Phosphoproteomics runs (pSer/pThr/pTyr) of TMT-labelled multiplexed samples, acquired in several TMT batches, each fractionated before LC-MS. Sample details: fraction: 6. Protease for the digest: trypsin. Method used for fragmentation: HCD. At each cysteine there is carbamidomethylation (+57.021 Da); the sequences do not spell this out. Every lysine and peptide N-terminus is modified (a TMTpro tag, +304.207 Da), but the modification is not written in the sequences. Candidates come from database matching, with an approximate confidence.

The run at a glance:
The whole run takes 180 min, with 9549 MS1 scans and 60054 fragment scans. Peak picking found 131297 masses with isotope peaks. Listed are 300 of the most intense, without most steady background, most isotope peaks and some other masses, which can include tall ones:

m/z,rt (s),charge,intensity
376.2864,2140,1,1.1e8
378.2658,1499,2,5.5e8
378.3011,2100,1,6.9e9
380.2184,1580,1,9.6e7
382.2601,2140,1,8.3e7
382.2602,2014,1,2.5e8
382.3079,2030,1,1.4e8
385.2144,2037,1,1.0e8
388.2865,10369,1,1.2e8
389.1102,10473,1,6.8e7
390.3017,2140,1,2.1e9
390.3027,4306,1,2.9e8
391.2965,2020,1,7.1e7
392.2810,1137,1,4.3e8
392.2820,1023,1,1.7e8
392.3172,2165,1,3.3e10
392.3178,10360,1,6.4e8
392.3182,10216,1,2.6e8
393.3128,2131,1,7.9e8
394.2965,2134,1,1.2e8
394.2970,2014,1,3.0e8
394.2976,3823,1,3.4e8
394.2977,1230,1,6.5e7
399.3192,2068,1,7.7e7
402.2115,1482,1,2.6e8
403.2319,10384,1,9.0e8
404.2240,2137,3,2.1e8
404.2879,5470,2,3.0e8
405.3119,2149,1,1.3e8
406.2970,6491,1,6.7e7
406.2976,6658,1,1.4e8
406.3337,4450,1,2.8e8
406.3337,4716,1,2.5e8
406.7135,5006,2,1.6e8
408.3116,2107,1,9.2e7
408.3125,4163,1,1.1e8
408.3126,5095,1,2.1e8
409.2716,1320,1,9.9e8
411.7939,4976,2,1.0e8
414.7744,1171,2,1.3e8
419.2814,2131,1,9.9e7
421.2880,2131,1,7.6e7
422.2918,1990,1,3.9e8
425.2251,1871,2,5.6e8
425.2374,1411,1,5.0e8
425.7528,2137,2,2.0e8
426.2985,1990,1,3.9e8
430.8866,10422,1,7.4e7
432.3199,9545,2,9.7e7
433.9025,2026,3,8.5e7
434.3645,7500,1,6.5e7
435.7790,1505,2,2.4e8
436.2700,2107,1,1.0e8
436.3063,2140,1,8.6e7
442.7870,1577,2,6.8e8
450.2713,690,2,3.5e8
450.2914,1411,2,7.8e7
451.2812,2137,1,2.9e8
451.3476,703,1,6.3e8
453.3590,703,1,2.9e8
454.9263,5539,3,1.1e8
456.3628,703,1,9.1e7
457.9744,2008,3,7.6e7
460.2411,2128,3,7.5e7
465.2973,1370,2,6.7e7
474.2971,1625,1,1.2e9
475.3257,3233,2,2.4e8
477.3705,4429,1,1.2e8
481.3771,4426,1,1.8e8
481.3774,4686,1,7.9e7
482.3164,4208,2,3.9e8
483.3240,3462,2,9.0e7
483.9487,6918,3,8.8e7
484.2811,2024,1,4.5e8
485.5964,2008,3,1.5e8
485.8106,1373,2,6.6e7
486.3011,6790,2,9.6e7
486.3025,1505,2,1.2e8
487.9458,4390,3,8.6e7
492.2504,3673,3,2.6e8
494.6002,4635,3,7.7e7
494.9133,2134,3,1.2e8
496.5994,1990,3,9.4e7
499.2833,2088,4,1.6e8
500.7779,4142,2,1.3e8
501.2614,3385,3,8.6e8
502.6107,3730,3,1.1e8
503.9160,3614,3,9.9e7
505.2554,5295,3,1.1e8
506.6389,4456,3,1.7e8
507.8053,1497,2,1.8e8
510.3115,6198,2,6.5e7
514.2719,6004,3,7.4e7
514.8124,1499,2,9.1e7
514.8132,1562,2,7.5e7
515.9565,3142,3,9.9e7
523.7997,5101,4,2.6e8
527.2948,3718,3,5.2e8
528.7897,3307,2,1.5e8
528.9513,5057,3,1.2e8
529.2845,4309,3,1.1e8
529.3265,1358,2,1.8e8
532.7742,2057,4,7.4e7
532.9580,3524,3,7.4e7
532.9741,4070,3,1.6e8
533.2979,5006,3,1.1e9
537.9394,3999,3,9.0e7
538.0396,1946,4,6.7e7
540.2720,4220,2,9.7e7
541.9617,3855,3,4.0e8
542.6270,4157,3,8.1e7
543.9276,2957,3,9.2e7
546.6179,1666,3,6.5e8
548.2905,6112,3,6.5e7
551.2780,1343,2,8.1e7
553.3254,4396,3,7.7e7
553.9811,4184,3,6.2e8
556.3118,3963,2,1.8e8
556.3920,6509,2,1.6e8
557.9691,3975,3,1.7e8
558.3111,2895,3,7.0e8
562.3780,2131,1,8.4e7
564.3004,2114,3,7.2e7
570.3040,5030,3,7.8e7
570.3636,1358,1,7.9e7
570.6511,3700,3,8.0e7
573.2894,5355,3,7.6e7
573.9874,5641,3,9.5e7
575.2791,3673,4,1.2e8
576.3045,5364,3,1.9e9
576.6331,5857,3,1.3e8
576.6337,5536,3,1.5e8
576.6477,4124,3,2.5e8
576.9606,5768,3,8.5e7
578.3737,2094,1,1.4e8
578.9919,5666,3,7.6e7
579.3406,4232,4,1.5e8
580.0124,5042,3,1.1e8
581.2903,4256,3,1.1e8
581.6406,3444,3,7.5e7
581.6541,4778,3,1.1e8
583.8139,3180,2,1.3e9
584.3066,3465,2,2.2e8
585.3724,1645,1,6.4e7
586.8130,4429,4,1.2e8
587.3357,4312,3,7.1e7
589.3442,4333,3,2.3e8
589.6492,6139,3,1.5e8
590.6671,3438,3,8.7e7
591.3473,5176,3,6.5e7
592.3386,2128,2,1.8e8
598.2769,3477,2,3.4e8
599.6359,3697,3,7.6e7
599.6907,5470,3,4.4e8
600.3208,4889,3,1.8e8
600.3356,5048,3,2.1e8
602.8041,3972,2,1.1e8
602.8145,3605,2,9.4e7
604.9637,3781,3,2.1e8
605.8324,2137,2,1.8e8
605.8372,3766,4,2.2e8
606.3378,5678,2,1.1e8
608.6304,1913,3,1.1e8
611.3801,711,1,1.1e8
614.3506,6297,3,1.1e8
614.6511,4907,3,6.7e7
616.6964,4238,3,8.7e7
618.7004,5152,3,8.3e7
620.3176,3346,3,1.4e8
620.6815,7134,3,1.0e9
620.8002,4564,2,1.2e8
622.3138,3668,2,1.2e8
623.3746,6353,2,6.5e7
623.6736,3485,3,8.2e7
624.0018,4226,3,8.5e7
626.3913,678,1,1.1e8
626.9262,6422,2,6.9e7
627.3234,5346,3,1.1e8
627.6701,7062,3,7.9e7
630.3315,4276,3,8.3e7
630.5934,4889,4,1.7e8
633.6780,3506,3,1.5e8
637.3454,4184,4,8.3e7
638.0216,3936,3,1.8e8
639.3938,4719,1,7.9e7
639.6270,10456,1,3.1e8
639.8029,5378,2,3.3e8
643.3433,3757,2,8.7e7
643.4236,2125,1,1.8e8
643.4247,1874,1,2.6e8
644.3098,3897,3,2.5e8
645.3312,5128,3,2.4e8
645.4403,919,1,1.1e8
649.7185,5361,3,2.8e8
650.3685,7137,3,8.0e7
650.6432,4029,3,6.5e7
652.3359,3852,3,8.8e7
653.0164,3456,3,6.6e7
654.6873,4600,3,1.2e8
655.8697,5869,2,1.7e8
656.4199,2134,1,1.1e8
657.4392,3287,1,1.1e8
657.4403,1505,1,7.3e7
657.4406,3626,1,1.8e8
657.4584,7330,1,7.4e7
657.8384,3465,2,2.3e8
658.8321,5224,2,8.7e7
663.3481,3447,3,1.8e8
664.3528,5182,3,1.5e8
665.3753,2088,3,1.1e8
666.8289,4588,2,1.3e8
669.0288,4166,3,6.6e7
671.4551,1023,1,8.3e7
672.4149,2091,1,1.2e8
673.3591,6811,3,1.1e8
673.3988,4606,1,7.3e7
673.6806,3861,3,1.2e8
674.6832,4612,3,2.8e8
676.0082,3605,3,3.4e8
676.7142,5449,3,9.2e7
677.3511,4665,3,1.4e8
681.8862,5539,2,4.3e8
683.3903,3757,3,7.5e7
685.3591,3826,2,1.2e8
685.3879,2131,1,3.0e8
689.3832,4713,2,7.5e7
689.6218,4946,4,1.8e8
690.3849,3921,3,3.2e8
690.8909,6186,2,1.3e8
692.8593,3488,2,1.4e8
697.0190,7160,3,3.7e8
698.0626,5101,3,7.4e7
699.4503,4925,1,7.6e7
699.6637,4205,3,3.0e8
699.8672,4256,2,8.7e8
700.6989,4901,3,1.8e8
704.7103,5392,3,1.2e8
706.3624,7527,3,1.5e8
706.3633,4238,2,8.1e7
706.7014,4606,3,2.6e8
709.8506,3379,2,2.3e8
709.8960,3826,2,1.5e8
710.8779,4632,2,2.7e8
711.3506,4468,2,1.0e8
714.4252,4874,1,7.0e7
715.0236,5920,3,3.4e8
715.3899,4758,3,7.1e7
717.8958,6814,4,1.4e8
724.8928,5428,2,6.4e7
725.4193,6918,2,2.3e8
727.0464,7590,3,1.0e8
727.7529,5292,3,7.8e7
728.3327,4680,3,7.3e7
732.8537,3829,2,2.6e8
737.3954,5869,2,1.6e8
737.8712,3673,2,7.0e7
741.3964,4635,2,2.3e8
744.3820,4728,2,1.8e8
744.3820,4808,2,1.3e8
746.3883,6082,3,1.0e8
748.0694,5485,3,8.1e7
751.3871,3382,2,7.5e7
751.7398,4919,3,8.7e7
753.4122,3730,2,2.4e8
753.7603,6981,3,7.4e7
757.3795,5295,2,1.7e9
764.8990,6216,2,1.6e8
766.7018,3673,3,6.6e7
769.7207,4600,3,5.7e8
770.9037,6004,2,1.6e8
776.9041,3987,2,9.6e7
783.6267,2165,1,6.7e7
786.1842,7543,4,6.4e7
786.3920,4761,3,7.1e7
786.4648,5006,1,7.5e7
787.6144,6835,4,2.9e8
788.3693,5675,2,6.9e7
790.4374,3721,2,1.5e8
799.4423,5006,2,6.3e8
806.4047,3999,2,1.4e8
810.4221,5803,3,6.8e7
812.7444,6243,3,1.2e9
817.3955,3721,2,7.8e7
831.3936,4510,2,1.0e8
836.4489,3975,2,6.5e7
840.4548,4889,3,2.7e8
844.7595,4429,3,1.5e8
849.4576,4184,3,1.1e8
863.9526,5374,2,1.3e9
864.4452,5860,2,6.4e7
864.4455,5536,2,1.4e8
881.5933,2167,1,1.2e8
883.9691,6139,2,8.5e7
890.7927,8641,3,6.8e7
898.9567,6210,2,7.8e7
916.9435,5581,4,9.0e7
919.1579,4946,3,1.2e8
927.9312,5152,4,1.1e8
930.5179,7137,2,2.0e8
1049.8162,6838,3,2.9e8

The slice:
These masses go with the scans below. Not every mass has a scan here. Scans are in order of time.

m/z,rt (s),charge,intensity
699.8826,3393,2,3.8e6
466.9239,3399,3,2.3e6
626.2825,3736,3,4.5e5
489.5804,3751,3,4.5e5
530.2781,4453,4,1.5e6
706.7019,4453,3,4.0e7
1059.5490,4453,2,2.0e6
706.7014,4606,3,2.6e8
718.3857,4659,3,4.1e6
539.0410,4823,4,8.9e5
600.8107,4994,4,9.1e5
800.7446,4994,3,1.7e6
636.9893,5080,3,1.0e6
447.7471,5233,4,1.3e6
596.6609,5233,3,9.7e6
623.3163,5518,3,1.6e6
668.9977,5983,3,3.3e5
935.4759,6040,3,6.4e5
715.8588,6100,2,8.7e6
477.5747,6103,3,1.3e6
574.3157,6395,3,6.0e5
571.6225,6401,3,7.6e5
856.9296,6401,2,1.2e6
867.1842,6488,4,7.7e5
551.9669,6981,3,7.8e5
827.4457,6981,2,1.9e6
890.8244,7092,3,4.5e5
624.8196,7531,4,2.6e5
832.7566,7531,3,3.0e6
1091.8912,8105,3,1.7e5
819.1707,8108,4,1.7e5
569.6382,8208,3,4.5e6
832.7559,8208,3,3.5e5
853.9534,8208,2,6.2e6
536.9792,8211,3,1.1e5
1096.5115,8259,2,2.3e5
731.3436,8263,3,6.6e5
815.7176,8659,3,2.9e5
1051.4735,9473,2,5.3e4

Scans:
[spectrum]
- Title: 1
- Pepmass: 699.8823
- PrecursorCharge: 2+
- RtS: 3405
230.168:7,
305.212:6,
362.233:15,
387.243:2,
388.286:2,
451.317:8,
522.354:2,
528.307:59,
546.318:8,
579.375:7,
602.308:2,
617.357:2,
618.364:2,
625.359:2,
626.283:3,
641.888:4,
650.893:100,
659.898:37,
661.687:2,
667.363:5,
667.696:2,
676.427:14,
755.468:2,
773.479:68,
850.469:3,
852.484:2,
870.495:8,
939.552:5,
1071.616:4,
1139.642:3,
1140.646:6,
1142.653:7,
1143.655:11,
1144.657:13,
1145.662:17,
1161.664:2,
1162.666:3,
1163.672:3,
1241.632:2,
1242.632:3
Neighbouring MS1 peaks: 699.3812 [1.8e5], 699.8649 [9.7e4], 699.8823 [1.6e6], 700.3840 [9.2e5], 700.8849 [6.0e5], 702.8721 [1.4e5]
Peak identities: y1+ +K (451.317), y2+ +A (522.354), y3+ +G (579.375), y4+ +P (676.427), y5+ +P (773.479), y5++ (387.243), b1+ +G (362.233), b3+ +PS(+79.97) (626.283), y7-H3PO4+ (939.552), b3-H3PO4+ (528.307), b4-H3PO4+ (625.359), b7-H3PO4+ (850.469), precursor-H3PO4++ (650.893), cleaved tag (305.212)
Sequence: GPS(+79.97)PPGAK (confidence 0.99)

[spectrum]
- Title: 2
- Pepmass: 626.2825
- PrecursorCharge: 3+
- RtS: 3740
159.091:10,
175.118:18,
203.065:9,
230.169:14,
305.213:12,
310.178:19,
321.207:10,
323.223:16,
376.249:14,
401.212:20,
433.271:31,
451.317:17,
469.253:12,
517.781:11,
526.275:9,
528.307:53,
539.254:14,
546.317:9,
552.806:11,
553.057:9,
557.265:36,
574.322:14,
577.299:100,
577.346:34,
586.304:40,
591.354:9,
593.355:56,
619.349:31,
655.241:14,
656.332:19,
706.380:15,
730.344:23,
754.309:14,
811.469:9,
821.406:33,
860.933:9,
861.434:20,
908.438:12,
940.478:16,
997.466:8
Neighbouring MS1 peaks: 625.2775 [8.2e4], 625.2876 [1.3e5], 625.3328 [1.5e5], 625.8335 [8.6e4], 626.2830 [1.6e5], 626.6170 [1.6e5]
Peak identities: y1+ +R (175.118), y3+ +PE (401.212), y5+ +SS(+79.97) (655.241), y6+ +V (754.309), b1+ +A (376.249), b2+ +G (433.271), b3+ +W (619.349), b4+ +S (706.380), b5+ +D (821.406), b6+ +S (908.438), y5-H3PO4+ (557.265), y6-H3PO4+ (656.332), a3+ (591.354), immonium W (159.091), cleaved tag (305.213)
Sequence: AGWSDSSQVSS(+79.97)PER (confidence 0.95) or AGWSDSSQVS(+79.97)SPER (confidence 0.05)
The fragments leave the site open.

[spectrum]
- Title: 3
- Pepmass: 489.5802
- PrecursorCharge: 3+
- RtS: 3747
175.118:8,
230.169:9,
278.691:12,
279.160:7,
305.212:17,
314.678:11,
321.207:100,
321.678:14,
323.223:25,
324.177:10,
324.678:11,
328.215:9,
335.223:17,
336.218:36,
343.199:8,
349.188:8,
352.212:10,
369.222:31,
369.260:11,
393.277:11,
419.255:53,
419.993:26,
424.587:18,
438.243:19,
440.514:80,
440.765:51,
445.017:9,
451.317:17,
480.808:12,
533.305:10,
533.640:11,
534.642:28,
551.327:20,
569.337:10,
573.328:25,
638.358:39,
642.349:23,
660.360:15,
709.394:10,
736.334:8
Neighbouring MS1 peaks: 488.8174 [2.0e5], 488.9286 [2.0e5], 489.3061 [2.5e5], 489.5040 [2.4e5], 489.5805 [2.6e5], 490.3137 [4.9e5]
Peak identities: y1+ +R (175.118), y3+ +PP (369.222), y6+ +SLS(+79.97) (736.334), b2+ +GG (419.255), b4+ +PG (573.328), b5+ +S (660.360), y4-H3PO4+ (438.243), y5-H3PO4+ (551.327), y6-H3PO4+ (638.358), y7-H3PO4+ (709.394), b5-H2O+ (642.349), cleaved tag (305.212)
Sequence: GGPGSASLS(+79.97)PPR (confidence 0.90) or GGPGSAS(+79.97)LSPPR (confidence 0.05)
The fragments leave the site open.

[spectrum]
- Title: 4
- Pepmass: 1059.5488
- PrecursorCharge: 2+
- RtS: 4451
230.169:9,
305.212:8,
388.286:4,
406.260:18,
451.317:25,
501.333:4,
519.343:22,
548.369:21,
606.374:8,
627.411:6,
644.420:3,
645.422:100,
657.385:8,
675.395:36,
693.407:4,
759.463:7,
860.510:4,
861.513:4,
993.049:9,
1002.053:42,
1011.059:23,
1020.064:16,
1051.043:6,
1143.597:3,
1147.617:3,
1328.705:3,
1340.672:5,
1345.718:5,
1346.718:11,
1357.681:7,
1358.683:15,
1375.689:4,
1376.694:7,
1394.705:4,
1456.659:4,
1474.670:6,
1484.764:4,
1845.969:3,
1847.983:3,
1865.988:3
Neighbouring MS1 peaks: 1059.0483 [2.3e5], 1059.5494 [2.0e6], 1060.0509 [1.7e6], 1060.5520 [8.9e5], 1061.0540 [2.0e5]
Peak identities: y1+ +K (451.317), y2+ +P (548.369), y3+ +P (645.422), y4+ +N (759.463), y5+ +T (860.510), y8+ +GTE (1147.617), y10+ +PT (1345.718), b1+ +T (406.260), b2+ +L (519.343), b3+ +S (606.374), y3-H2O+ (627.411), y10-NH3+ (1328.705), b2-H2O+ (501.333), b4-H3PO4+ (675.395), b11-H3PO4+ (1375.689), cleaved tag (305.212), y5+ isotope (861.513)
Sequence: TLSS(+79.97)PTGTETNPPK (confidence 0.95)

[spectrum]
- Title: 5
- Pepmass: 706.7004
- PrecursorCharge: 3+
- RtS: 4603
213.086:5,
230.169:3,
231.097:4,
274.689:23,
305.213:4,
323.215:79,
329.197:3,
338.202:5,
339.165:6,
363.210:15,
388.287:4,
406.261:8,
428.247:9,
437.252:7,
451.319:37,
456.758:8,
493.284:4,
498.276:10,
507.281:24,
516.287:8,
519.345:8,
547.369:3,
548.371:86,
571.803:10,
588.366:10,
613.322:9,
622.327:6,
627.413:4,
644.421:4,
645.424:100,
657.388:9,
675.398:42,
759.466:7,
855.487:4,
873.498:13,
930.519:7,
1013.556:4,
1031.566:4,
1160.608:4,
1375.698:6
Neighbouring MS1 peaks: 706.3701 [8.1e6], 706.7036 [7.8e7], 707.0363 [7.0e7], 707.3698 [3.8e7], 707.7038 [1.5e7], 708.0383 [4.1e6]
Same neutral mass as scan 4, in a different charge state, but 3 min later. Recurring here: that scan's b1+, b2+, y1+, y2+, y3+ and y4+.
Peak identities: y1+ +K (451.319), y2+ +P (548.371), y2++ (274.689), y3+ +P (645.424), y3++ (323.215), y4+ +N (759.466), b1+ +T (406.261), b2+ +L (519.345), y3-H2O+ (627.413), b3-H2O+ (588.366), b4-H3PO4+ (675.398), b6-H3PO4+ (873.498), b7-H3PO4+ (930.519), b8-H3PO4+ (1031.566), b9-H3PO4+ (1160.608), b11-H3PO4+ (1375.698), int. TE-H2O (213.086), int. TE (231.097), cleaved tag (305.213)
Sequence: TLSS(+79.97)PTGTETNPPK (confidence 0.60) or TLS(+79.97)SPTGTETNPPK (confidence 0.40)
The fragments leave the site open.

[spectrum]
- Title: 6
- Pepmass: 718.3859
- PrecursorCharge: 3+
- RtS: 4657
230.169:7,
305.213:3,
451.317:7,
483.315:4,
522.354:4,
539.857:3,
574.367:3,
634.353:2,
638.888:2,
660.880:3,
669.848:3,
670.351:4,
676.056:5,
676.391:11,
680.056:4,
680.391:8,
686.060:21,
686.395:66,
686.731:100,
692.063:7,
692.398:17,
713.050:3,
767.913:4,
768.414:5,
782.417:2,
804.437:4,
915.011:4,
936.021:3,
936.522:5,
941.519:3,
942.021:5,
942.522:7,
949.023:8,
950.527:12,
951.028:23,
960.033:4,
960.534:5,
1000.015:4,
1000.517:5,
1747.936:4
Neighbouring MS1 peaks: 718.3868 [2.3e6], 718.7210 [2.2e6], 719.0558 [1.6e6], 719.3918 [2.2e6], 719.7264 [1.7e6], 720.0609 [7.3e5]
Peak identities: y1+ +K (451.317), y2+ +A (522.354), cleaved tag (305.213)
Sequence: ETAY(+79.97)IVERPSTAK (confidence 0.20) or ETAYIVERPS(+79.97)TAK (confidence 0.10)
The fragments leave the site open.

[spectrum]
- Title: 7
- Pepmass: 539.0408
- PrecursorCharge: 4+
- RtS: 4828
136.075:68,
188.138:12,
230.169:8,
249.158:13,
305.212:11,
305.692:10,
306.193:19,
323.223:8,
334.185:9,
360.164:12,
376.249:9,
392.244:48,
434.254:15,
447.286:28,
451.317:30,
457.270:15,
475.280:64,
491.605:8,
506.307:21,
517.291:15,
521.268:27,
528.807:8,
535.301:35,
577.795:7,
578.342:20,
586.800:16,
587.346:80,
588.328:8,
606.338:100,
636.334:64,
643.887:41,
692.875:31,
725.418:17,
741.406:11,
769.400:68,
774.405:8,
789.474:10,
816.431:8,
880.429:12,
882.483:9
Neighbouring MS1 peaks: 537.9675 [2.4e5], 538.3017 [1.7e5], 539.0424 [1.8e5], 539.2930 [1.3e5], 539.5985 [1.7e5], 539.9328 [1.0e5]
Peak identities: y1+ +K (451.317), y7++ (586.800), y8++ +V (636.334), y9++ +I (692.875), y10++ +Y (774.405), b1+ +E (434.254), b2+ +T (535.301), b3+ +A (606.338), b4+ +Y (769.400), b5+ +I (882.483), y5-H3PO4+ (789.474), y7-H2O++ (577.795), y8-H3PO4++ (587.346), y9-H3PO4++ (643.887), y10-H3PO4++ (725.418), b2-H2O+ (517.291), b3-H2O+ (588.328), a3+ (578.342), a4+ (741.406), immonium Y (136.075), cleaved tag (305.212)
Sequence: ETAYIVERPS(+79.97)TAK (confidence 0.55) or ETAYIVERPST(+79.97)AK (confidence 0.40)
The fragments leave the site open.

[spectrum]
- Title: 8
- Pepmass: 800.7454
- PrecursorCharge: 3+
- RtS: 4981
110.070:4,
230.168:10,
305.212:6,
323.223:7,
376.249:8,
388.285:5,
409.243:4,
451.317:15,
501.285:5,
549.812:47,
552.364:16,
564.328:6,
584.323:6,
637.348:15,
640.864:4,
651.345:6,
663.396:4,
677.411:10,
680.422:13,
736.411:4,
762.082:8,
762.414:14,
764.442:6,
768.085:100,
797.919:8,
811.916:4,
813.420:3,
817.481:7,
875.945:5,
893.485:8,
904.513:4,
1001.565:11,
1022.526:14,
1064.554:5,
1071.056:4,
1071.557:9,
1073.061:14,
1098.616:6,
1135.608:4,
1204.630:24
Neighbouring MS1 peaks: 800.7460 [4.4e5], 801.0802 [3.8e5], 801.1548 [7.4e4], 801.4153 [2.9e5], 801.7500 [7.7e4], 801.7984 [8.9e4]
Peak identities: y1+ +K (451.317), y2+ +T (552.364), y3+ +Q (680.422), y4+ +H (817.481), y4++ (409.243), y5+ +S (904.513), y6+ +P (1001.565), y6++ (501.285), y7+ +P (1098.616), y7++ (549.812), b1+ +A (376.249), b3+ +ST (564.328), b4+ +L (677.411), b5+ +S (764.442), b6+ +E (893.485), b7+ +E (1022.526), b8+ +L (1135.608), y3-NH3+ (663.396), y8-H3PO4++ (584.323), y9-H3PO4++ (640.864), y12-H3PO4++ (813.420), b9-H3PO4+ (1204.630), b13-H3PO4++ (811.916), b14-H3PO4++ (875.945), precursor-H3PO4+++ (768.085), immonium H (110.070), cleaved tag (305.212)
Sequence: ASTLSEELS(+79.97)PPSHQTK (confidence 0.99)

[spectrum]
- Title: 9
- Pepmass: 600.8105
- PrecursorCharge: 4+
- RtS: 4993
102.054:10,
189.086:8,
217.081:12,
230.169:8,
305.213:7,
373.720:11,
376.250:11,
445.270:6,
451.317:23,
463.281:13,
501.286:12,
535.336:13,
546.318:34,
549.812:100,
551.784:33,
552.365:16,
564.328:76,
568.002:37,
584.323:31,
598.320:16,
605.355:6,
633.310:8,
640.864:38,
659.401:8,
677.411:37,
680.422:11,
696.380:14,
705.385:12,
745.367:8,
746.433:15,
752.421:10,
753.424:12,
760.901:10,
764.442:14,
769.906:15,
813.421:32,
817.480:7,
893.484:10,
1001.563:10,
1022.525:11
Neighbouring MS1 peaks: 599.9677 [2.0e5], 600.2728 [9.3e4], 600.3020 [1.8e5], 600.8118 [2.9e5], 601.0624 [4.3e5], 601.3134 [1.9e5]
Same neutral mass as scan 8, at another charge and at about the same time. Recurring here: scan 8's b7+, y1+, y2+, y3+, y4+, y6+, y6++ and y7++.
Peak identities: y1+ +K (451.317), y2+ +T (552.365), y3+ +Q (680.422), y4+ +H (817.480), y6+ +PS (1001.563), y6++ (501.286), y7++ +P (549.812), y8++ +S(+79.97) (633.310), b1+ +A (376.250), b2+ +S (463.281), b3+ +T (564.328), b4+ +L (677.411), b5+ +S (764.442), b6+ +E (893.484), b7+ +E (1022.525), y2-NH3+ (535.336), y8-H3PO4++ (584.323), y9-H3PO4++ (640.864), y10-H3PO4++ (705.385), y10-H2O++ (745.367), y11-H3PO4++ (769.906), y12-H3PO4++ (813.421), b2-H2O+ (445.270), b3-H2O+ (546.318), b4-H2O+ (659.401), b5-H2O+ (746.433), int. ST (189.086), int. SE (217.081), immonium E (102.054), cleaved tag (305.213)
Sequence: ASTLSEELS(+79.97)PPSHQTK (confidence 0.99)

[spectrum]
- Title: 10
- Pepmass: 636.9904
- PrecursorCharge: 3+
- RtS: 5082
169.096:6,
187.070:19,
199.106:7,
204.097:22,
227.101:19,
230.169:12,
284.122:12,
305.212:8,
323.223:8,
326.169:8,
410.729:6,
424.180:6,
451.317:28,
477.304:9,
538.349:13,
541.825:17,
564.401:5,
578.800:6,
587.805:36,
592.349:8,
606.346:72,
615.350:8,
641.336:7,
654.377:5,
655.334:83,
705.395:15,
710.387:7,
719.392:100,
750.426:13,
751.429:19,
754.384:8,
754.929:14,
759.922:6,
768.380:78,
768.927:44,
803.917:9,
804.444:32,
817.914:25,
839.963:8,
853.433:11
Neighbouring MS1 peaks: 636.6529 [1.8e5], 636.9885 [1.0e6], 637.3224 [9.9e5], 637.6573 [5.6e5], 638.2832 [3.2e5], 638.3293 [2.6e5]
Peak identities: y2+ +AN (204.097), b5++ (655.334), b7++ +PE (768.380), b8++ +V (817.914), b9++ +A (853.433), y2-NH3+ (187.070), b3-H3PO4++ (477.304), b4-H3PO4++ (541.825), b5-H3PO4++ (606.346), b7-H3PO4++ (719.392), b8-H3PO4++ (768.927), b9-H3PO4++ (804.444), b10-H3PO4++ (839.963), int. EP-CO (199.106), int. EP (227.101), int. PEV (326.169), cleaved tag (305.212)
Sequence: KFS(+79.97)EEPEVAAN (confidence 0.99)

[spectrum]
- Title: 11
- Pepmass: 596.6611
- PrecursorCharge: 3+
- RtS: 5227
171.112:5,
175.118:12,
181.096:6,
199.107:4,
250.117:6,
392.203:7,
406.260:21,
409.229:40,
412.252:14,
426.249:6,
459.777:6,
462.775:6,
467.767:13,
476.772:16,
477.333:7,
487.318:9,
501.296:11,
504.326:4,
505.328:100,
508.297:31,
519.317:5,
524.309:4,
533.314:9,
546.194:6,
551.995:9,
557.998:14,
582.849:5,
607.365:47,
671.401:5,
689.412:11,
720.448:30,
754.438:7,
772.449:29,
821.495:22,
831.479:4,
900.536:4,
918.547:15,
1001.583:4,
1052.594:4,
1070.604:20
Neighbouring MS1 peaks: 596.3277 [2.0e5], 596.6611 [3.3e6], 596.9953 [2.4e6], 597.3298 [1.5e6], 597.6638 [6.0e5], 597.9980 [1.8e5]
Peak identities: y1+ +R (175.118), y3+ +PH (409.229), y4+ +V (508.297), y5+ +V (607.365), y6+ +L (720.448), y7+ +T (821.495), y8+ +P (918.547), y8++ (459.777), b1+ +T (406.260), b2+ +V (505.328), b4+ +PS (689.412), y3-NH3+ (392.203), y8-H2O+ (900.536), y9-H3PO4+ (1001.583), y9-H3PO4++ (501.296), b2-H2O+ (487.318), b4-H2O+ (671.401), b5-H3PO4+ (772.449), a2+ (477.333), int. PT-CO (171.112), int. PT-H2O (181.096), int. PT (199.107)
Sequence: TVPST(+79.97)PTLVVPHR (confidence 0.99)

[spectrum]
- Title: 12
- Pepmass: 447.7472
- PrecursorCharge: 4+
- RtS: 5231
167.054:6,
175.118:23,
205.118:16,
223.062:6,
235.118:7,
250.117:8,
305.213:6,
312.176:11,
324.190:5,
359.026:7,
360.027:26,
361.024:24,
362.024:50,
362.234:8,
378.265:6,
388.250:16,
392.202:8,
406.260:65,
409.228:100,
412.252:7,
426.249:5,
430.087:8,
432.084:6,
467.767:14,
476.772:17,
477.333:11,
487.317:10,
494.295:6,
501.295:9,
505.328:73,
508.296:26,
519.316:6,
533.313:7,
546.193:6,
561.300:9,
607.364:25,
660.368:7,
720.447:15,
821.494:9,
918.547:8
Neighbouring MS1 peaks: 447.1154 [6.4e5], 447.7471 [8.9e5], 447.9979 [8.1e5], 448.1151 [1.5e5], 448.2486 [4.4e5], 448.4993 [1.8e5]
The same neutral mass as scan 11, at another charge and at about the same time. The peaks in common include scan 11's b2+, y1+, y3+, y4+, y5+, y6+, y7+ and y8+.
Peak identities: y1+ +R (175.118), y2+ +H (312.176), y3+ +P (409.228), y3++ (205.118), y4+ +V (508.296), y5+ +V (607.364), y6+ +L (720.447), y7+ +T (821.494), y8+ +P (918.547), b1+ +T (406.260), b2+ +V (505.328), y3-NH3+ (392.202), y9-H3PO4++ (501.295), b2-H2O+ (487.317), a1+ (378.265), a2+ (477.333), int. PH (235.118), cleaved tag (305.213)
Sequence: TVPST(+79.97)PTLVVPHR (confidence 0.90) or TVPS(+79.97)TPTLVVPHR (confidence 0.10)
The fragments leave the site open.

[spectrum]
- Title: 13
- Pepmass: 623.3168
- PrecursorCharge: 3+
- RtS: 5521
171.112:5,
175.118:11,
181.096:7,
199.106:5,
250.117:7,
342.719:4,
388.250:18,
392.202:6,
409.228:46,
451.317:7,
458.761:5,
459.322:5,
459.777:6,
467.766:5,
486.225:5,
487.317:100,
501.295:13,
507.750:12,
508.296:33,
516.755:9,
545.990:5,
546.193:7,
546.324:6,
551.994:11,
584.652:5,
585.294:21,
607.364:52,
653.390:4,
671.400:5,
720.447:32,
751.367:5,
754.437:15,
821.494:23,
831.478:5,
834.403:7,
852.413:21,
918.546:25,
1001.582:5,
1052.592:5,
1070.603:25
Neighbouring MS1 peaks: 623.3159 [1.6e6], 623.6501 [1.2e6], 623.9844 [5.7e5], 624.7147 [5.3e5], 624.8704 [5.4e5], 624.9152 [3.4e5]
Relative to scan 11, the neutral mass is about 79.97 Da heavier. The peaks in common include that scan's y1+, y3+, y4+, y5+, y6+, y7+, y8+ and y8++. Shifted by that mass: scan 11's b1+ to 486.225, b2+ to 585.294.
Peak identities: y1+ +R (175.118), y3+ +PH (409.228), y4+ +V (508.296), y5+ +V (607.364), y6+ +L (720.447), y7+ +T (821.494), y8+ +P (918.546), y8++ (459.777), b1+ +T(+79.97) (486.225), b2+ +V (585.294), y3-NH3+ (392.202), y9-H3PO4+ (1001.582), y9-H3PO4++ (501.295), b2-H3PO4+ (487.317), b4-H3PO4+ (671.400), b4-H2O+ (751.367), b5-H3PO4+ (852.413), int. PT-CO (171.112), int. PT-H2O (181.096), int. PT (199.106)
Sequence: T(+79.97)VPST(+79.97)PTLVVPHR (confidence 0.98)

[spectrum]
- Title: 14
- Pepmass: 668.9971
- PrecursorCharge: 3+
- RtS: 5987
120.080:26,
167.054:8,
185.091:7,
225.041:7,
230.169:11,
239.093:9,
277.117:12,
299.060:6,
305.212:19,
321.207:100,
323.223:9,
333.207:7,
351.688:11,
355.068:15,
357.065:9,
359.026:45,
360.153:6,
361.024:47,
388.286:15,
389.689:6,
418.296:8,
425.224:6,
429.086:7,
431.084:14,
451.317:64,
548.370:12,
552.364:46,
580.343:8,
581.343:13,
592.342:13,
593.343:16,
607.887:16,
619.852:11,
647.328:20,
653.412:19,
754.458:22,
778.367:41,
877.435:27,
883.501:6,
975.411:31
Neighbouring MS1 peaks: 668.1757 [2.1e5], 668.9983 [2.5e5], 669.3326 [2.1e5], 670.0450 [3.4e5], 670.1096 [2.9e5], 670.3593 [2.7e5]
Peak identities: y1+ +K (451.317), y2+ +T (552.364), y3+ +T (653.412), y4+ +T (754.458), y5+ +E (883.501), b6+ (975.411), b4-H3PO4+ (647.328), b5-H3PO4+ (778.367), b6-H3PO4+ (877.435), immonium F (120.080), cleaved tag (305.212)
Sequence: GSES(+79.97)MVFETTTK (confidence 0.85) or GS(+79.97)ESMVFETTTK (confidence 0.15)
The fragments leave the site open.

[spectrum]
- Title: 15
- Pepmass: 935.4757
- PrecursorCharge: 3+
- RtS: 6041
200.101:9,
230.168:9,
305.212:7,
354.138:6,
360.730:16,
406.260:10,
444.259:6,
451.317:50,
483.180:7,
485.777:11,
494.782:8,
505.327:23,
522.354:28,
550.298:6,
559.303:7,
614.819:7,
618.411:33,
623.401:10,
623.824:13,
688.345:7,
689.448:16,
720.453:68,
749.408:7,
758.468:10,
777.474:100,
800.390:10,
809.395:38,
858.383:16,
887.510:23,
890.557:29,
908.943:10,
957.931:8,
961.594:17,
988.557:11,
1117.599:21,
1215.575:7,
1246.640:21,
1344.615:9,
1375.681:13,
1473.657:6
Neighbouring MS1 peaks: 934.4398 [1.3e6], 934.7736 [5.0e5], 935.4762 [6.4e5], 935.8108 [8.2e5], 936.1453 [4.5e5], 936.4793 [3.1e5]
Peak identities: y1+ +K (451.317), y2+ +A (522.354), y3+ +T (623.401), y4+ +P (720.453), y4++ (360.730), y5+ +G (777.474), y6+ +L (890.557), y7+ +A (961.594), y20+++ (800.390), b1+ +T (406.260), b2+ +V (505.327), b3+ +L (618.411), b4+ +A (689.448), b8+ (1215.575), b9+ +E (1344.615), b10+ +E (1473.657), b5-H3PO4+ (758.468), b6-H3PO4+ (887.510), b7-H3PO4+ (988.557), b8-H3PO4+ (1117.599), b9-H3PO4+ (1246.640), b10-H3PO4+ (1375.681), int. AQ (200.101), cleaved tag (305.212)
Sequence: TVLAS(+79.97)ETEEEGNAQALGPTAK (confidence 0.98)

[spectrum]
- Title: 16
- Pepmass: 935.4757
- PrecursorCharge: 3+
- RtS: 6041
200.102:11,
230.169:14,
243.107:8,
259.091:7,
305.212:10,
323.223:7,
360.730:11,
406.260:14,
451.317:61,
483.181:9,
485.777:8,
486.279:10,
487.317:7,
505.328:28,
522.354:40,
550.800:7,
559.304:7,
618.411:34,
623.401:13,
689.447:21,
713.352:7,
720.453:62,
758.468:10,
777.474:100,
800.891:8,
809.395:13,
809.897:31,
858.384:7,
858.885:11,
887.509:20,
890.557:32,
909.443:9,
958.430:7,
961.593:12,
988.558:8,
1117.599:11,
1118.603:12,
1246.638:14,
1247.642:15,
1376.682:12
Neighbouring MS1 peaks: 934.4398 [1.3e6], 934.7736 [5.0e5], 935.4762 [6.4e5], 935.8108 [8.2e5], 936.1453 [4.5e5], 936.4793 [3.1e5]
The same precursor as scan 15 and at about the same time. Recurring here: scan 15's y1+, y2+, y3+, y4+, y4++, y5+, y6+ and y7+.
Peak identities: y1+ +K (451.317), y2+ +A (522.354), y3+ +T (623.401), y4+ +P (720.453), y4++ (360.730), y5+ +G (777.474), y6+ +L (890.557), y7+ +A (961.593), b1+ +T (406.260), b2+ +V (505.328), b3+ +L (618.411), b4+ +A (689.447), b2-H2O+ (487.317), b5-H3PO4+ (758.468), b6-H3PO4+ (887.509), b7-H3PO4+ (988.558), b8-H3PO4+ (1117.599), b9-H3PO4+ (1246.638), int. AQ (200.102), int. GNA (243.107), int. EE (259.091), cleaved tag (305.212), b8-H3PO4+ isotope (1118.603), b9-H3PO4+ isotope (1247.642)
Sequence: TVLAS(+79.97)ETEEEGNAQALGPTAK (confidence 0.90) or TVLASET(+79.97)EEEGNAQALGPTAK (confidence 0.10)
The fragments leave the site open.

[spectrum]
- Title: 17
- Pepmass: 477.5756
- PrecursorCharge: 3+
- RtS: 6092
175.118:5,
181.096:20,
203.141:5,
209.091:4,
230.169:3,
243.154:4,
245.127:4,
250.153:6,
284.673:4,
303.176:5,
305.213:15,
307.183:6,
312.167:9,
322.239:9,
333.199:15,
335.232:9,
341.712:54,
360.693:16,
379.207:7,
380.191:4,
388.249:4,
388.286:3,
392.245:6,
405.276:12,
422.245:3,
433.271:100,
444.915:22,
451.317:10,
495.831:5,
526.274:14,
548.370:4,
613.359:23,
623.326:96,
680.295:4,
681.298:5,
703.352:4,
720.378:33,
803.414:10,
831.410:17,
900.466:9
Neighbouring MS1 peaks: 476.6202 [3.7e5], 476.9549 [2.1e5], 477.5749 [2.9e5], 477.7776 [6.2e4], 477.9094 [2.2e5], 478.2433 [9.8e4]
Peak identities: y1+ +R (175.118), y3+ +FG (379.207), y4+ +F (526.274), y5+ +P (623.326), y5++ (312.167), y6+ +P (720.378), y6++ (360.693), b1+ +Q (433.271), y6-NH3+ (703.352), y7-H3PO4+ (803.414), y8-H3PO4+ (900.466), b3-H3PO4+ (613.359), a1+ (405.276), precursor-H3PO4+++ (444.915), int. PF (245.127), cleaved tag (305.213)
Sequence: QPT(+79.97)PPFFGR (confidence 0.99)

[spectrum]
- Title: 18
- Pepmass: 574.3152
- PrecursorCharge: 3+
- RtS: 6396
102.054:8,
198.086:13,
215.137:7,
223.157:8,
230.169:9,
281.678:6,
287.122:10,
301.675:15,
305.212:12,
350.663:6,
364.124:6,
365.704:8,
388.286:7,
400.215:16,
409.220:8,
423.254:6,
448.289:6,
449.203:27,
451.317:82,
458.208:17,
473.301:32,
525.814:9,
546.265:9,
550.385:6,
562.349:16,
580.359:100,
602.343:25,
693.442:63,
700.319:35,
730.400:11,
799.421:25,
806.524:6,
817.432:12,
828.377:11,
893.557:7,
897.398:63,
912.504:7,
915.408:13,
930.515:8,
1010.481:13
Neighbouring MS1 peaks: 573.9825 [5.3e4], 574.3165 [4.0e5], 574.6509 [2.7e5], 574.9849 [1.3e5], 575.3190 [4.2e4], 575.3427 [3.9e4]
Peak identities: y1+ +K (451.317), y2+ +E (580.359), y3+ +L (693.442), y4+ +L (806.524), y5+ +S (893.557), b3+ +S(+79.97)VE (700.319), b4+ +Q (828.377), b5+ +S (915.408), y2-H2O+ (562.349), y2-H2O++ (281.678), b2-H3PO4+ (473.301), b3-H3PO4+ (602.343), b4-H3PO4+ (730.400), b5-H3PO4+ (817.432), b5-H2O+ (897.398), b6-H3PO4+ (930.515), b6-H2O+ (1010.481), immonium E (102.054), cleaved tag (305.212)
Sequence: S(+79.97)VEQSLLEK (confidence 0.98)

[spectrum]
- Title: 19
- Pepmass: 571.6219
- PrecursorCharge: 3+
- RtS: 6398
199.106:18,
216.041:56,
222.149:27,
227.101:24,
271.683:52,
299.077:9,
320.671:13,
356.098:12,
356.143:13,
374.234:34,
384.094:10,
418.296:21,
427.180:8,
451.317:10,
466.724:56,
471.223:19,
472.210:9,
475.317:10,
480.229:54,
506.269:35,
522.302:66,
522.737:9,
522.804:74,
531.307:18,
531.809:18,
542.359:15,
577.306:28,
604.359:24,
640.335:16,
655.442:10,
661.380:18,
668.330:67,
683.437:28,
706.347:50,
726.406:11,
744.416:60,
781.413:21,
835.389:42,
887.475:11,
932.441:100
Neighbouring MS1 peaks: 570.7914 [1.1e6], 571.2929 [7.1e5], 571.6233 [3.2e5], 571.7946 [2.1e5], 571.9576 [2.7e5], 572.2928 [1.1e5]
Peak identities: y4+ (506.269), y5+ +A (577.306), y6+ +E (706.347), y7+ +E (835.389), y8+ +P (932.441), y8++ (466.724), b1+ +S(+79.97) (472.210), b3+ +PV (668.330), b4+ +L (781.413), b4-H3PO4+ (683.437), a3+ (640.335), int. PEE (356.143), int. PEEA (427.180)
Sequence: S(+79.97)PVLPEEAPFSR (confidence 0.99)

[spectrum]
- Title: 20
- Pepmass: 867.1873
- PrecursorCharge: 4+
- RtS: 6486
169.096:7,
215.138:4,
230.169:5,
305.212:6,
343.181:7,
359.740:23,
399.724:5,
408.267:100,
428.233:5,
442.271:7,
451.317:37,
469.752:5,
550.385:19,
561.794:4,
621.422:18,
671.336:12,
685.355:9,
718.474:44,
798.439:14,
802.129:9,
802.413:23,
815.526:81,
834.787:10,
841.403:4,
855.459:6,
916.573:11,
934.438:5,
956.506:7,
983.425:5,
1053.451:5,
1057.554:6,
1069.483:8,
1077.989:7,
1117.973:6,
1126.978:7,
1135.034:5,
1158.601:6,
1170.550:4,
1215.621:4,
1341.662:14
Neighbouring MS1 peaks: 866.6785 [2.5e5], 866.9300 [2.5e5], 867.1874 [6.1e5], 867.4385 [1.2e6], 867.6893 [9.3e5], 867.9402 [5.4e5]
Peak identities: y1+ +K (451.317), y2+ +V (550.385), y3+ +A (621.422), y4+ +P (718.474), y4++ (359.740), y5+ +P (815.526), y5++ (408.267), y6+ +T (916.573), b1+ +H (442.271), b3+ +NE (685.355), b3++ (343.181), b4+ +L (798.439), b4++ (399.724), b5+ +G (855.459), b5++ (428.233), b6+ +T (956.506), b7+ +T (1057.554), b8+ +T (1158.601), b9+ +G (1215.621), b16++ (983.425), b19++ +GTE (1126.978), b6-H2O++ (469.752), b11-H3PO4+ (1341.662), b11-H3PO4++ (671.336), b14-H3PO4++ (841.403), b16-H3PO4++ (934.438), b18-H2O++ (1053.451), b19-H3PO4++ (1077.989), b19-H2O++ (1117.973), int. PA (169.096), int. IT (215.138), cleaved tag (305.212)
Sequence: HNELGTTTGGS(+79.97)PENGEGTELAITPPAVK (confidence 0.95)

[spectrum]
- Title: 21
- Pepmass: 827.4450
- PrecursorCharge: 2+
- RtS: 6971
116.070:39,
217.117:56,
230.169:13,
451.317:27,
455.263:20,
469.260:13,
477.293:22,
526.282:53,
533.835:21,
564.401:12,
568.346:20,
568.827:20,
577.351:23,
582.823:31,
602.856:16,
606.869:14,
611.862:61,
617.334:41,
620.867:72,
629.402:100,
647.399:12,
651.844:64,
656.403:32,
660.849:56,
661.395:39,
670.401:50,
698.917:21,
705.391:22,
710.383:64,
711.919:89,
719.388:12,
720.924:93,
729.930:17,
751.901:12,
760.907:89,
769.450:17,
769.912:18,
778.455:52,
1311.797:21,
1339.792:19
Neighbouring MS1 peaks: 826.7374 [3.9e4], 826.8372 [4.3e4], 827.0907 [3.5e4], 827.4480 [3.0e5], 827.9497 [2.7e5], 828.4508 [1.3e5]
Peak identities: y1+ +P (116.070), y2+ +T (217.117), b6++ (526.282), b7++ +L (582.823), b10++ +SSV (719.388), b11++ +T (769.912), b3-H3PO4+ (629.402), b6-H3PO4++ (477.293), b7-H3PO4++ (533.835), b8-H3PO4++ (577.351), b8-H2O++ (617.334), b9-H3PO4++ (620.867), b9-H2O++ (660.849), b10-H3PO4+ (1339.792), b10-H3PO4++ (670.401), b10-H2O++ (710.383), b11-H3PO4++ (720.924), b11-H2O++ (760.907), precursor-H3PO4++ (778.455)
Sequence: RVS(+79.97)PLNLSSVTP (confidence 0.95)

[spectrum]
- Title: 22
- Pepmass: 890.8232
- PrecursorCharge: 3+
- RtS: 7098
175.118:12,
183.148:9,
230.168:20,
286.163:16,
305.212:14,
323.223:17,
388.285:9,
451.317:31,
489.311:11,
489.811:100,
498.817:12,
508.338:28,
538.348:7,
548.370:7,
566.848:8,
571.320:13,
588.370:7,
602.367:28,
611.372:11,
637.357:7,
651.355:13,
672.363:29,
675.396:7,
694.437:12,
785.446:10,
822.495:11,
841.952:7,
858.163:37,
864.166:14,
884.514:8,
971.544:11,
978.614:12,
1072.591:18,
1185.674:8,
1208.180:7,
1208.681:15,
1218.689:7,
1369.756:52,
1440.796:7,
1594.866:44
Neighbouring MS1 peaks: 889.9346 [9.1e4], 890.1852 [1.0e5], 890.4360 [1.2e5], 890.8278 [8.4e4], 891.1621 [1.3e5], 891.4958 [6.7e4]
Peak identities: y1+ +R (175.118), y6+ (672.363), y7+ +I (785.446), y8+ +V (884.514), y9+ +S (971.544), y10+ +T (1072.591), y11+ +L (1185.674), y13+ +PS (1369.756), y14+ +A (1440.796), y16+ +PG (1594.866), b7++ (651.355), b4-H3PO4+ (978.614), b4-H3PO4++ (489.811), b6-H3PO4++ (566.848), b7-H3PO4++ (602.367), b11-NH3++ (841.952), precursor-H3PO4+++ (858.163), cleaved tag (305.212)
Sequence: SKAT(+79.97)PGAPSLTSVIPTAVER (confidence 0.60) or S(+79.97)KATPGAPSLTSVIPTAVER (confidence 0.35)
The fragments leave the site open.

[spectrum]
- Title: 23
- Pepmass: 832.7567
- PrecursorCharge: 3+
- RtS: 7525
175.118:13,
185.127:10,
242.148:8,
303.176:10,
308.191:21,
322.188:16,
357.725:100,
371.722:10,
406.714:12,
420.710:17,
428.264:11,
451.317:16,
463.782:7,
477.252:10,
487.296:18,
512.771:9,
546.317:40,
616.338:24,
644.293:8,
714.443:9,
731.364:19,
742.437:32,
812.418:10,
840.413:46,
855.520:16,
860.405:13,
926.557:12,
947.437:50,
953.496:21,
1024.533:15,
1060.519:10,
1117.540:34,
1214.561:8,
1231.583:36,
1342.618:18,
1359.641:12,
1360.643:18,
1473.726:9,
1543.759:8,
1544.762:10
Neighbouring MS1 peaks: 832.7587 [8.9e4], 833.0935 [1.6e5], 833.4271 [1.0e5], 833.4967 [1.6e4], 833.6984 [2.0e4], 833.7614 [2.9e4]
Peak identities: y1+ +R (175.118), y2+ +Q (303.176), y4+ +AL (487.296), y5+ +E (616.338), y6+ +D (731.364), y7+ +E (860.405), y8+ +S (947.437), y9+ +L (1060.519), y10+ +G (1117.540), y11+ +N (1231.583), y12+ +Q (1359.641), y14+ +AL (1543.759), b3+ +TAS(+79.97) (644.293), b5+ +PV (840.413), b6+ +I (953.496), b7+ +A (1024.533), y11-NH3+ (1214.561), y12-NH3+ (1342.618), b3-H3PO4+ (546.317), b5-H3PO4+ (742.437), b6-H3PO4+ (855.520), b7-H3PO4+ (926.557), a5+ (812.418), int. IA (185.127), int. LQ (242.148), y12+ isotope (1360.643), y14+ isotope (1544.762)
Sequence: TAS(+79.97)PVIALQNGLSEDEALQR (confidence 0.90) or T(+79.97)ASPVIALQNGLSEDEALQR (confidence 0.05)
The fragments leave the site open.

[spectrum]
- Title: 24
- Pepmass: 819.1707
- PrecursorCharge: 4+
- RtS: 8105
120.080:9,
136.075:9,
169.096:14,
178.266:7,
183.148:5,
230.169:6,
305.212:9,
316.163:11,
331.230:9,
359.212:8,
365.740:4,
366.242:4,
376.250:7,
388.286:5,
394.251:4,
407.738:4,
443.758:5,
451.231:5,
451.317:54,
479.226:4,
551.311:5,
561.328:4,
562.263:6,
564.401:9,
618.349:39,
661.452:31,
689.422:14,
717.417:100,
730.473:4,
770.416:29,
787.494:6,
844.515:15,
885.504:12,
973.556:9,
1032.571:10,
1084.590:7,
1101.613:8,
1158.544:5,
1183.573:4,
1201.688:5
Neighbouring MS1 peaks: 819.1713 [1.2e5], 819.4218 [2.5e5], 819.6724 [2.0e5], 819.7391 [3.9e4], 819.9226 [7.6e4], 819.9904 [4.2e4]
Peak identities: y1+ +K (451.317), y2+ +I (564.401), y3+ +P (661.452), y3++ (331.230), b1+ +A (376.250), b4+ +GGA (561.328), b5+ +G (618.349), b6+ +V (717.417), b8+ +PA (885.504), b9+ +F (1032.571), y4-H3PO4+ (730.473), y4-H3PO4++ (365.740), y5-H3PO4+ (787.494), y5-H3PO4++ (394.251), y6-H3PO4+ (844.515), y7-H3PO4+ (973.556), y8-H3PO4+ (1101.613), y8-H3PO4++ (551.311), a6+ (689.422), int. PA (169.096), int. PAF (316.163), int. PAFY (479.226), immonium F (120.080), immonium Y (136.075), cleaved tag (305.212)
Sequence: AGGAGVPAFYTSTGYGTLVQEGGS(+79.97)PIK (confidence 0.99)

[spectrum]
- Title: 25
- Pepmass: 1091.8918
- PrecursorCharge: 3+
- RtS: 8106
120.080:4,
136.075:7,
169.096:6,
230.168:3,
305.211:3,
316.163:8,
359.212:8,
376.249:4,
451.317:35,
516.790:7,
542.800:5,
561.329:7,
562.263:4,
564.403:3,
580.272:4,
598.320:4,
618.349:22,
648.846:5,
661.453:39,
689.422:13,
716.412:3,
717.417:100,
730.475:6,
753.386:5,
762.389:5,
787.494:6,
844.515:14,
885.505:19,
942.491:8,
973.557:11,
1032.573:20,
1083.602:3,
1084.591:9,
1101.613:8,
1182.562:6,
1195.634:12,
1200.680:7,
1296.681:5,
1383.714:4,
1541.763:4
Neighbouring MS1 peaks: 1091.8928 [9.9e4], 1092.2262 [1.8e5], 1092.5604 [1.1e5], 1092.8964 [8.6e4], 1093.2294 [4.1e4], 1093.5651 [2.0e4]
Same neutral mass as scan 24, at another charge and at about the same time. The peaks in common include that scan's b4+, b5+, b6+, b8+, b9+, y1+, y2+ and y3+.
Peak identities: y1+ +K (451.317), y2+ +I (564.403), y3+ +P (661.453), y6+ +GGS(+79.97) (942.491), b1+ +A (376.249), b4+ +GGA (561.329), b5+ +G (618.349), b6+ +V (717.417), b8+ +PA (885.505), b9+ +F (1032.573), b10+ +Y (1195.634), b11+ +T (1296.681), b12+ +S (1383.714), y4-H3PO4+ (730.475), y5-H3PO4+ (787.494), y6-H3PO4+ (844.515), y7-H3PO4+ (973.557), y8-H3PO4+ (1101.613), y8-NH3+ (1182.562), y9-H3PO4+ (1200.680), a6+ (689.422), int. PA (169.096), int. PAF (316.163), int. PAFYT (580.272), immonium F (120.080), immonium Y (136.075), cleaved tag (305.211)
Sequence: AGGAGVPAFYTSTGYGTLVQEGGS(+79.97)PIK (confidence 0.99)

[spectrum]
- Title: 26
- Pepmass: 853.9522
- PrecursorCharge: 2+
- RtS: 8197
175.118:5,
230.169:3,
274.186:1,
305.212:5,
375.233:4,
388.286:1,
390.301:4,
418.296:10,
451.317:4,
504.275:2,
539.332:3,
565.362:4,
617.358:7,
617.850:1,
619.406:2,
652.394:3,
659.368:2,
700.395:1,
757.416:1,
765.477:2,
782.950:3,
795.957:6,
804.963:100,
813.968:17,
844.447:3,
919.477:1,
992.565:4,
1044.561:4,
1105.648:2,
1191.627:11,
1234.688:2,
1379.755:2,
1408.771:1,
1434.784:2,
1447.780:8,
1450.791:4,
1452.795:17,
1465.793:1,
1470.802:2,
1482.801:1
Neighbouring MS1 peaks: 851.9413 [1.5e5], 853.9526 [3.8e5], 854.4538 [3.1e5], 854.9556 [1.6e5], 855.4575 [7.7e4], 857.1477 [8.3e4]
Peak identities: y1+ +R (175.118), y2+ +V (274.186), y3+ +T (375.233), y4+ +E (504.275), y5+ +L (617.358), b1+ +I (418.296), b2+ +F (565.362), b3+ +S (652.394), b4+ +L (765.477), y6-H3PO4+ (700.395), y7-H3PO4+ (757.416), y8-H3PO4+ (844.447), y10-H3PO4+ (1044.561), y11-H3PO4+ (1191.627), b7-H3PO4+ (992.565), b8-H3PO4+ (1105.648), b9-H3PO4+ (1234.688), a1+ (390.301), precursor-H3PO4++ (804.963), cleaved tag (305.212)
Sequence: IFSLSGT(+79.97)LETVR (confidence 0.90) or IFSLS(+79.97)GTLETVR (confidence 0.10)
The fragments leave the site open.

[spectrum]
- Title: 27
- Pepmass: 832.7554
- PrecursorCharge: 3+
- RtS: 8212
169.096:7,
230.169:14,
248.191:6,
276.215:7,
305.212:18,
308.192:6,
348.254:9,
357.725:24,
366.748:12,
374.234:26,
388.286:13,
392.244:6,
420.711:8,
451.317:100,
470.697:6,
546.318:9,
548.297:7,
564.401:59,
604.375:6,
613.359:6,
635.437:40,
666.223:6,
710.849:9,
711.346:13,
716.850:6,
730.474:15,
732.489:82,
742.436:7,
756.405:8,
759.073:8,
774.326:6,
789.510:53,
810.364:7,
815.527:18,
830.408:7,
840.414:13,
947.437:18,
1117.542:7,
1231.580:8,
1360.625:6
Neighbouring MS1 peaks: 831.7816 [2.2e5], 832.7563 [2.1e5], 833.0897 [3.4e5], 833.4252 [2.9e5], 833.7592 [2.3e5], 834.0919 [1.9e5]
Same precursor as scan 23, but 11 min later. The peaks in common include that scan's b5+, y8+, y10+ and y11+.
Peak identities: y8+ (947.437), y10+ +GL (1117.542), y11+ +N (1231.580), b5+ (840.414), b3-H3PO4+ (546.318), b5-H3PO4+ (742.436), cleaved tag (305.212)
Sequence: TAS(+79.97)PVIALQNGLSEDEALQR (confidence 0.75)

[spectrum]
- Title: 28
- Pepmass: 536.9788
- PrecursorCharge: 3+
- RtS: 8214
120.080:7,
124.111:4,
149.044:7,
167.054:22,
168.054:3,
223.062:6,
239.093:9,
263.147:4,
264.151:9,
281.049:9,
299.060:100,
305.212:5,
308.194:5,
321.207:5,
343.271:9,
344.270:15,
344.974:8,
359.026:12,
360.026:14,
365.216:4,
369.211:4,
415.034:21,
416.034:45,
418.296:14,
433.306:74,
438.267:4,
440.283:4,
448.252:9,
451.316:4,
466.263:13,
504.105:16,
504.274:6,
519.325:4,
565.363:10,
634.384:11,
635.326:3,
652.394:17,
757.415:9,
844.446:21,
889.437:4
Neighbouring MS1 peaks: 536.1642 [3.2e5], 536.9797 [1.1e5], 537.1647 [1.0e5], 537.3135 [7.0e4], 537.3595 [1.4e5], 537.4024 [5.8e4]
Against scan 26, this peptide measures about 97.98 Da lighter. Shared peaks include that scan's b1+, b2+, b3+ and y4+.
Peak identities: y4+ (504.274), y7+ +GT(-18.01)L (757.415), y8+ +S (844.446), b1+ +I (418.296), b2+ +F (565.363), b3+ +S (652.394), b3-H2O+ (634.384), immonium F (120.080), cleaved tag (305.212)
Sequence: IFSLSGT(-18.01)LETVR (confidence 0.60) or IFSLS(-18.01)GTLETVR (confidence 0.20)
The fragments leave the site open.

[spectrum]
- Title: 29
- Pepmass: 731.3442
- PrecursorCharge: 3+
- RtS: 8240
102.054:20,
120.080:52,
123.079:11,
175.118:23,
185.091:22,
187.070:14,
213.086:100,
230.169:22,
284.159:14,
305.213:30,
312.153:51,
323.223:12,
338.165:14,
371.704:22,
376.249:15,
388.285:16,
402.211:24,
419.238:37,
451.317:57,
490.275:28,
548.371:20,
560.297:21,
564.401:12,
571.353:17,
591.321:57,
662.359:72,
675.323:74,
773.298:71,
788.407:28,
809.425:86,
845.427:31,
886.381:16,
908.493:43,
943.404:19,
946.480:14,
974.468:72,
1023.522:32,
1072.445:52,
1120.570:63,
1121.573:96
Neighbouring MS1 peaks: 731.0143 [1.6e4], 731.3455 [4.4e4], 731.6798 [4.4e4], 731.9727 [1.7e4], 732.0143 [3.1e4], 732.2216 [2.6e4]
Peak identities: y1+ +R (175.118), y3+ +PF (419.238), y4+ +A (490.275), y5+ +T (591.321), y6+ +A (662.359), y7+ +F (809.425), y8+ +V (908.493), y9+ +D (1023.522), y10+ +P (1120.570), b1+ +A (376.249), b4+ +S(+79.97)DD (773.298), b5+ +L (886.381), b6+ +G (943.404), b7+ +E (1072.445), y3-NH3+ (402.211), b3-H3PO4+ (560.297), b4-H3PO4+ (675.323), b5-H3PO4+ (788.407), b6-H3PO4+ (845.427), b7-H3PO4+ (974.468), int. PD-CO (185.091), int. GE (187.070), int. PD (213.086), int. PDV (312.153), immonium E (102.054), immonium F (120.080), cleaved tag (305.213)
Sequence: AS(+79.97)DDLGEPDVFATAPFR (confidence 0.98)

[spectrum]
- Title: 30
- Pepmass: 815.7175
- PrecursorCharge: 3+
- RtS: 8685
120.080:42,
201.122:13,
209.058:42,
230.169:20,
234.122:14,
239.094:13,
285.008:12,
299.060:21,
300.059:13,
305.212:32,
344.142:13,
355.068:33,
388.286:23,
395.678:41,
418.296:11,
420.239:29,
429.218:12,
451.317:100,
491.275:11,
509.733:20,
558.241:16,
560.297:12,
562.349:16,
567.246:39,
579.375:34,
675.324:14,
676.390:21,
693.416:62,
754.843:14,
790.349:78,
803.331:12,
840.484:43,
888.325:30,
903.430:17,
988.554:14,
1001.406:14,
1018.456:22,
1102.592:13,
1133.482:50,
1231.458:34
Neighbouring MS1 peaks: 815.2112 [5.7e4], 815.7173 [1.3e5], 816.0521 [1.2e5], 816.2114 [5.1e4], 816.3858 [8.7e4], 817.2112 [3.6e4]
Peak identities: y1+ +K (451.317), y2+ +Q (579.375), y3+ +N (693.416), y4+ +F (840.484), b1+ +D (420.239), b2+ +A (491.275), b5+ +S(+79.97)DD (888.325), b6+ +L (1001.406), b8+ +DD (1231.458), y2-NH3+ (562.349), y3-NH3+ (676.390), b3-H3PO4+ (560.297), b4-H3PO4+ (675.324), b5-H3PO4+ (790.349), b6-H3PO4+ (903.430), b7-H3PO4+ (1018.456), b8-H3PO4+ (1133.482), int. DDL (344.142), immonium F (120.080), cleaved tag (305.212)
Sequence: DAS(+79.97)DDLDDLNFFNQK (confidence 0.99)

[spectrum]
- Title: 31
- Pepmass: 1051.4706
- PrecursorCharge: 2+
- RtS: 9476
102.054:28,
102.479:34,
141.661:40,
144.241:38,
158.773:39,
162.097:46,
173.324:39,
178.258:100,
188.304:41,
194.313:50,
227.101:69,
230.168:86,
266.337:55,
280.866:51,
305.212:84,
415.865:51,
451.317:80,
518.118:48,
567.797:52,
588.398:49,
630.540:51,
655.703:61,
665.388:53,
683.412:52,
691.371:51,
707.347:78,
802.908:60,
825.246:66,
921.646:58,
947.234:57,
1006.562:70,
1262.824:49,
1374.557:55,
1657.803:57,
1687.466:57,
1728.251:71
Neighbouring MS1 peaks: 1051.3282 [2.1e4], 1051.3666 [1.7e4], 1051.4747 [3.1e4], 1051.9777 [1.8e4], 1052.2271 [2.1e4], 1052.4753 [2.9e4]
Peak identities: none made
Sequence: none found

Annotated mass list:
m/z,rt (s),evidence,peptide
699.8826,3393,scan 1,GPS(+79.97)PPGAK
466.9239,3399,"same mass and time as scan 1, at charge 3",GPS(+79.97)PPGAK
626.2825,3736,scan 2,AGWSDSSQVSS(+79.97)PER (site uncertain)
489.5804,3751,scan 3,GGPGSASLS(+79.97)PPR (site uncertain)
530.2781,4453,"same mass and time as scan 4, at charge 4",TLSS(+79.97)PTGTETNPPK
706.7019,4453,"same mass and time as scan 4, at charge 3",TLSS(+79.97)PTGTETNPPK
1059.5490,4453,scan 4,TLSS(+79.97)PTGTETNPPK
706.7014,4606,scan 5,TLSS(+79.97)PTGTETNPPK (site uncertain)
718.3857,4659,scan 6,ETAY(+79.97)IVERPSTAK (only a guess)
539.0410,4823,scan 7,ETAYIVERPS(+79.97)TAK (site uncertain)
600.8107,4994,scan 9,ASTLSEELS(+79.97)PPSHQTK
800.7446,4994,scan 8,ASTLSEELS(+79.97)PPSHQTK
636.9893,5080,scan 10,KFS(+79.97)EEPEVAAN
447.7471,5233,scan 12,TVPST(+79.97)PTLVVPHR (site uncertain)
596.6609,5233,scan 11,TVPST(+79.97)PTLVVPHR
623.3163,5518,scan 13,T(+79.97)VPST(+79.97)PTLVVPHR
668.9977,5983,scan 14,GSES(+79.97)MVFETTTK (site uncertain)
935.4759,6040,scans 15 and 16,TVLAS(+79.97)ETEEEGNAQALGPTAK
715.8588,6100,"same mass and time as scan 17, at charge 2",QPT(+79.97)PPFFGR
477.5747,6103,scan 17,QPT(+79.97)PPFFGR
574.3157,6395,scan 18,S(+79.97)VEQSLLEK
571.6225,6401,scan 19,S(+79.97)PVLPEEAPFSR
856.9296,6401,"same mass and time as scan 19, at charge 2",S(+79.97)PVLPEEAPFSR
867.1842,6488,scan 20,HNELGTTTGGS(+79.97)PENGEGTELAITPPAVK
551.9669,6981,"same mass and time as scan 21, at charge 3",RVS(+79.97)PLNLSSVTP
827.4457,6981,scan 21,RVS(+79.97)PLNLSSVTP
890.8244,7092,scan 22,SKAT(+79.97)PGAPSLTSVIPTAVER (site uncertain)
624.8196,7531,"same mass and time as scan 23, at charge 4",TAS(+79.97)PVIALQNGLSEDEALQR (site uncertain)
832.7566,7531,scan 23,TAS(+79.97)PVIALQNGLSEDEALQR (site uncertain)
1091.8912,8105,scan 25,AGGAGVPAFYTSTGYGTLVQEGGS(+79.97)PIK
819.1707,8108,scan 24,AGGAGVPAFYTSTGYGTLVQEGGS(+79.97)PIK
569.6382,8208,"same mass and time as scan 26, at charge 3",IFSLSGT(+79.97)LETVR (site uncertain)
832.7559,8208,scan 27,TAS(+79.97)PVIALQNGLSEDEALQR (uncertain)
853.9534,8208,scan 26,IFSLSGT(+79.97)LETVR (site uncertain)
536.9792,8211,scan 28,IFSLSGT(-18.01)LETVR (site uncertain)
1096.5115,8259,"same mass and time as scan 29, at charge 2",AS(+79.97)DDLGEPDVFATAPFR
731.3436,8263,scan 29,AS(+79.97)DDLGEPDVFATAPFR
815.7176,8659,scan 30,DAS(+79.97)DDLDDLNFFNQK
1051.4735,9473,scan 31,not assigned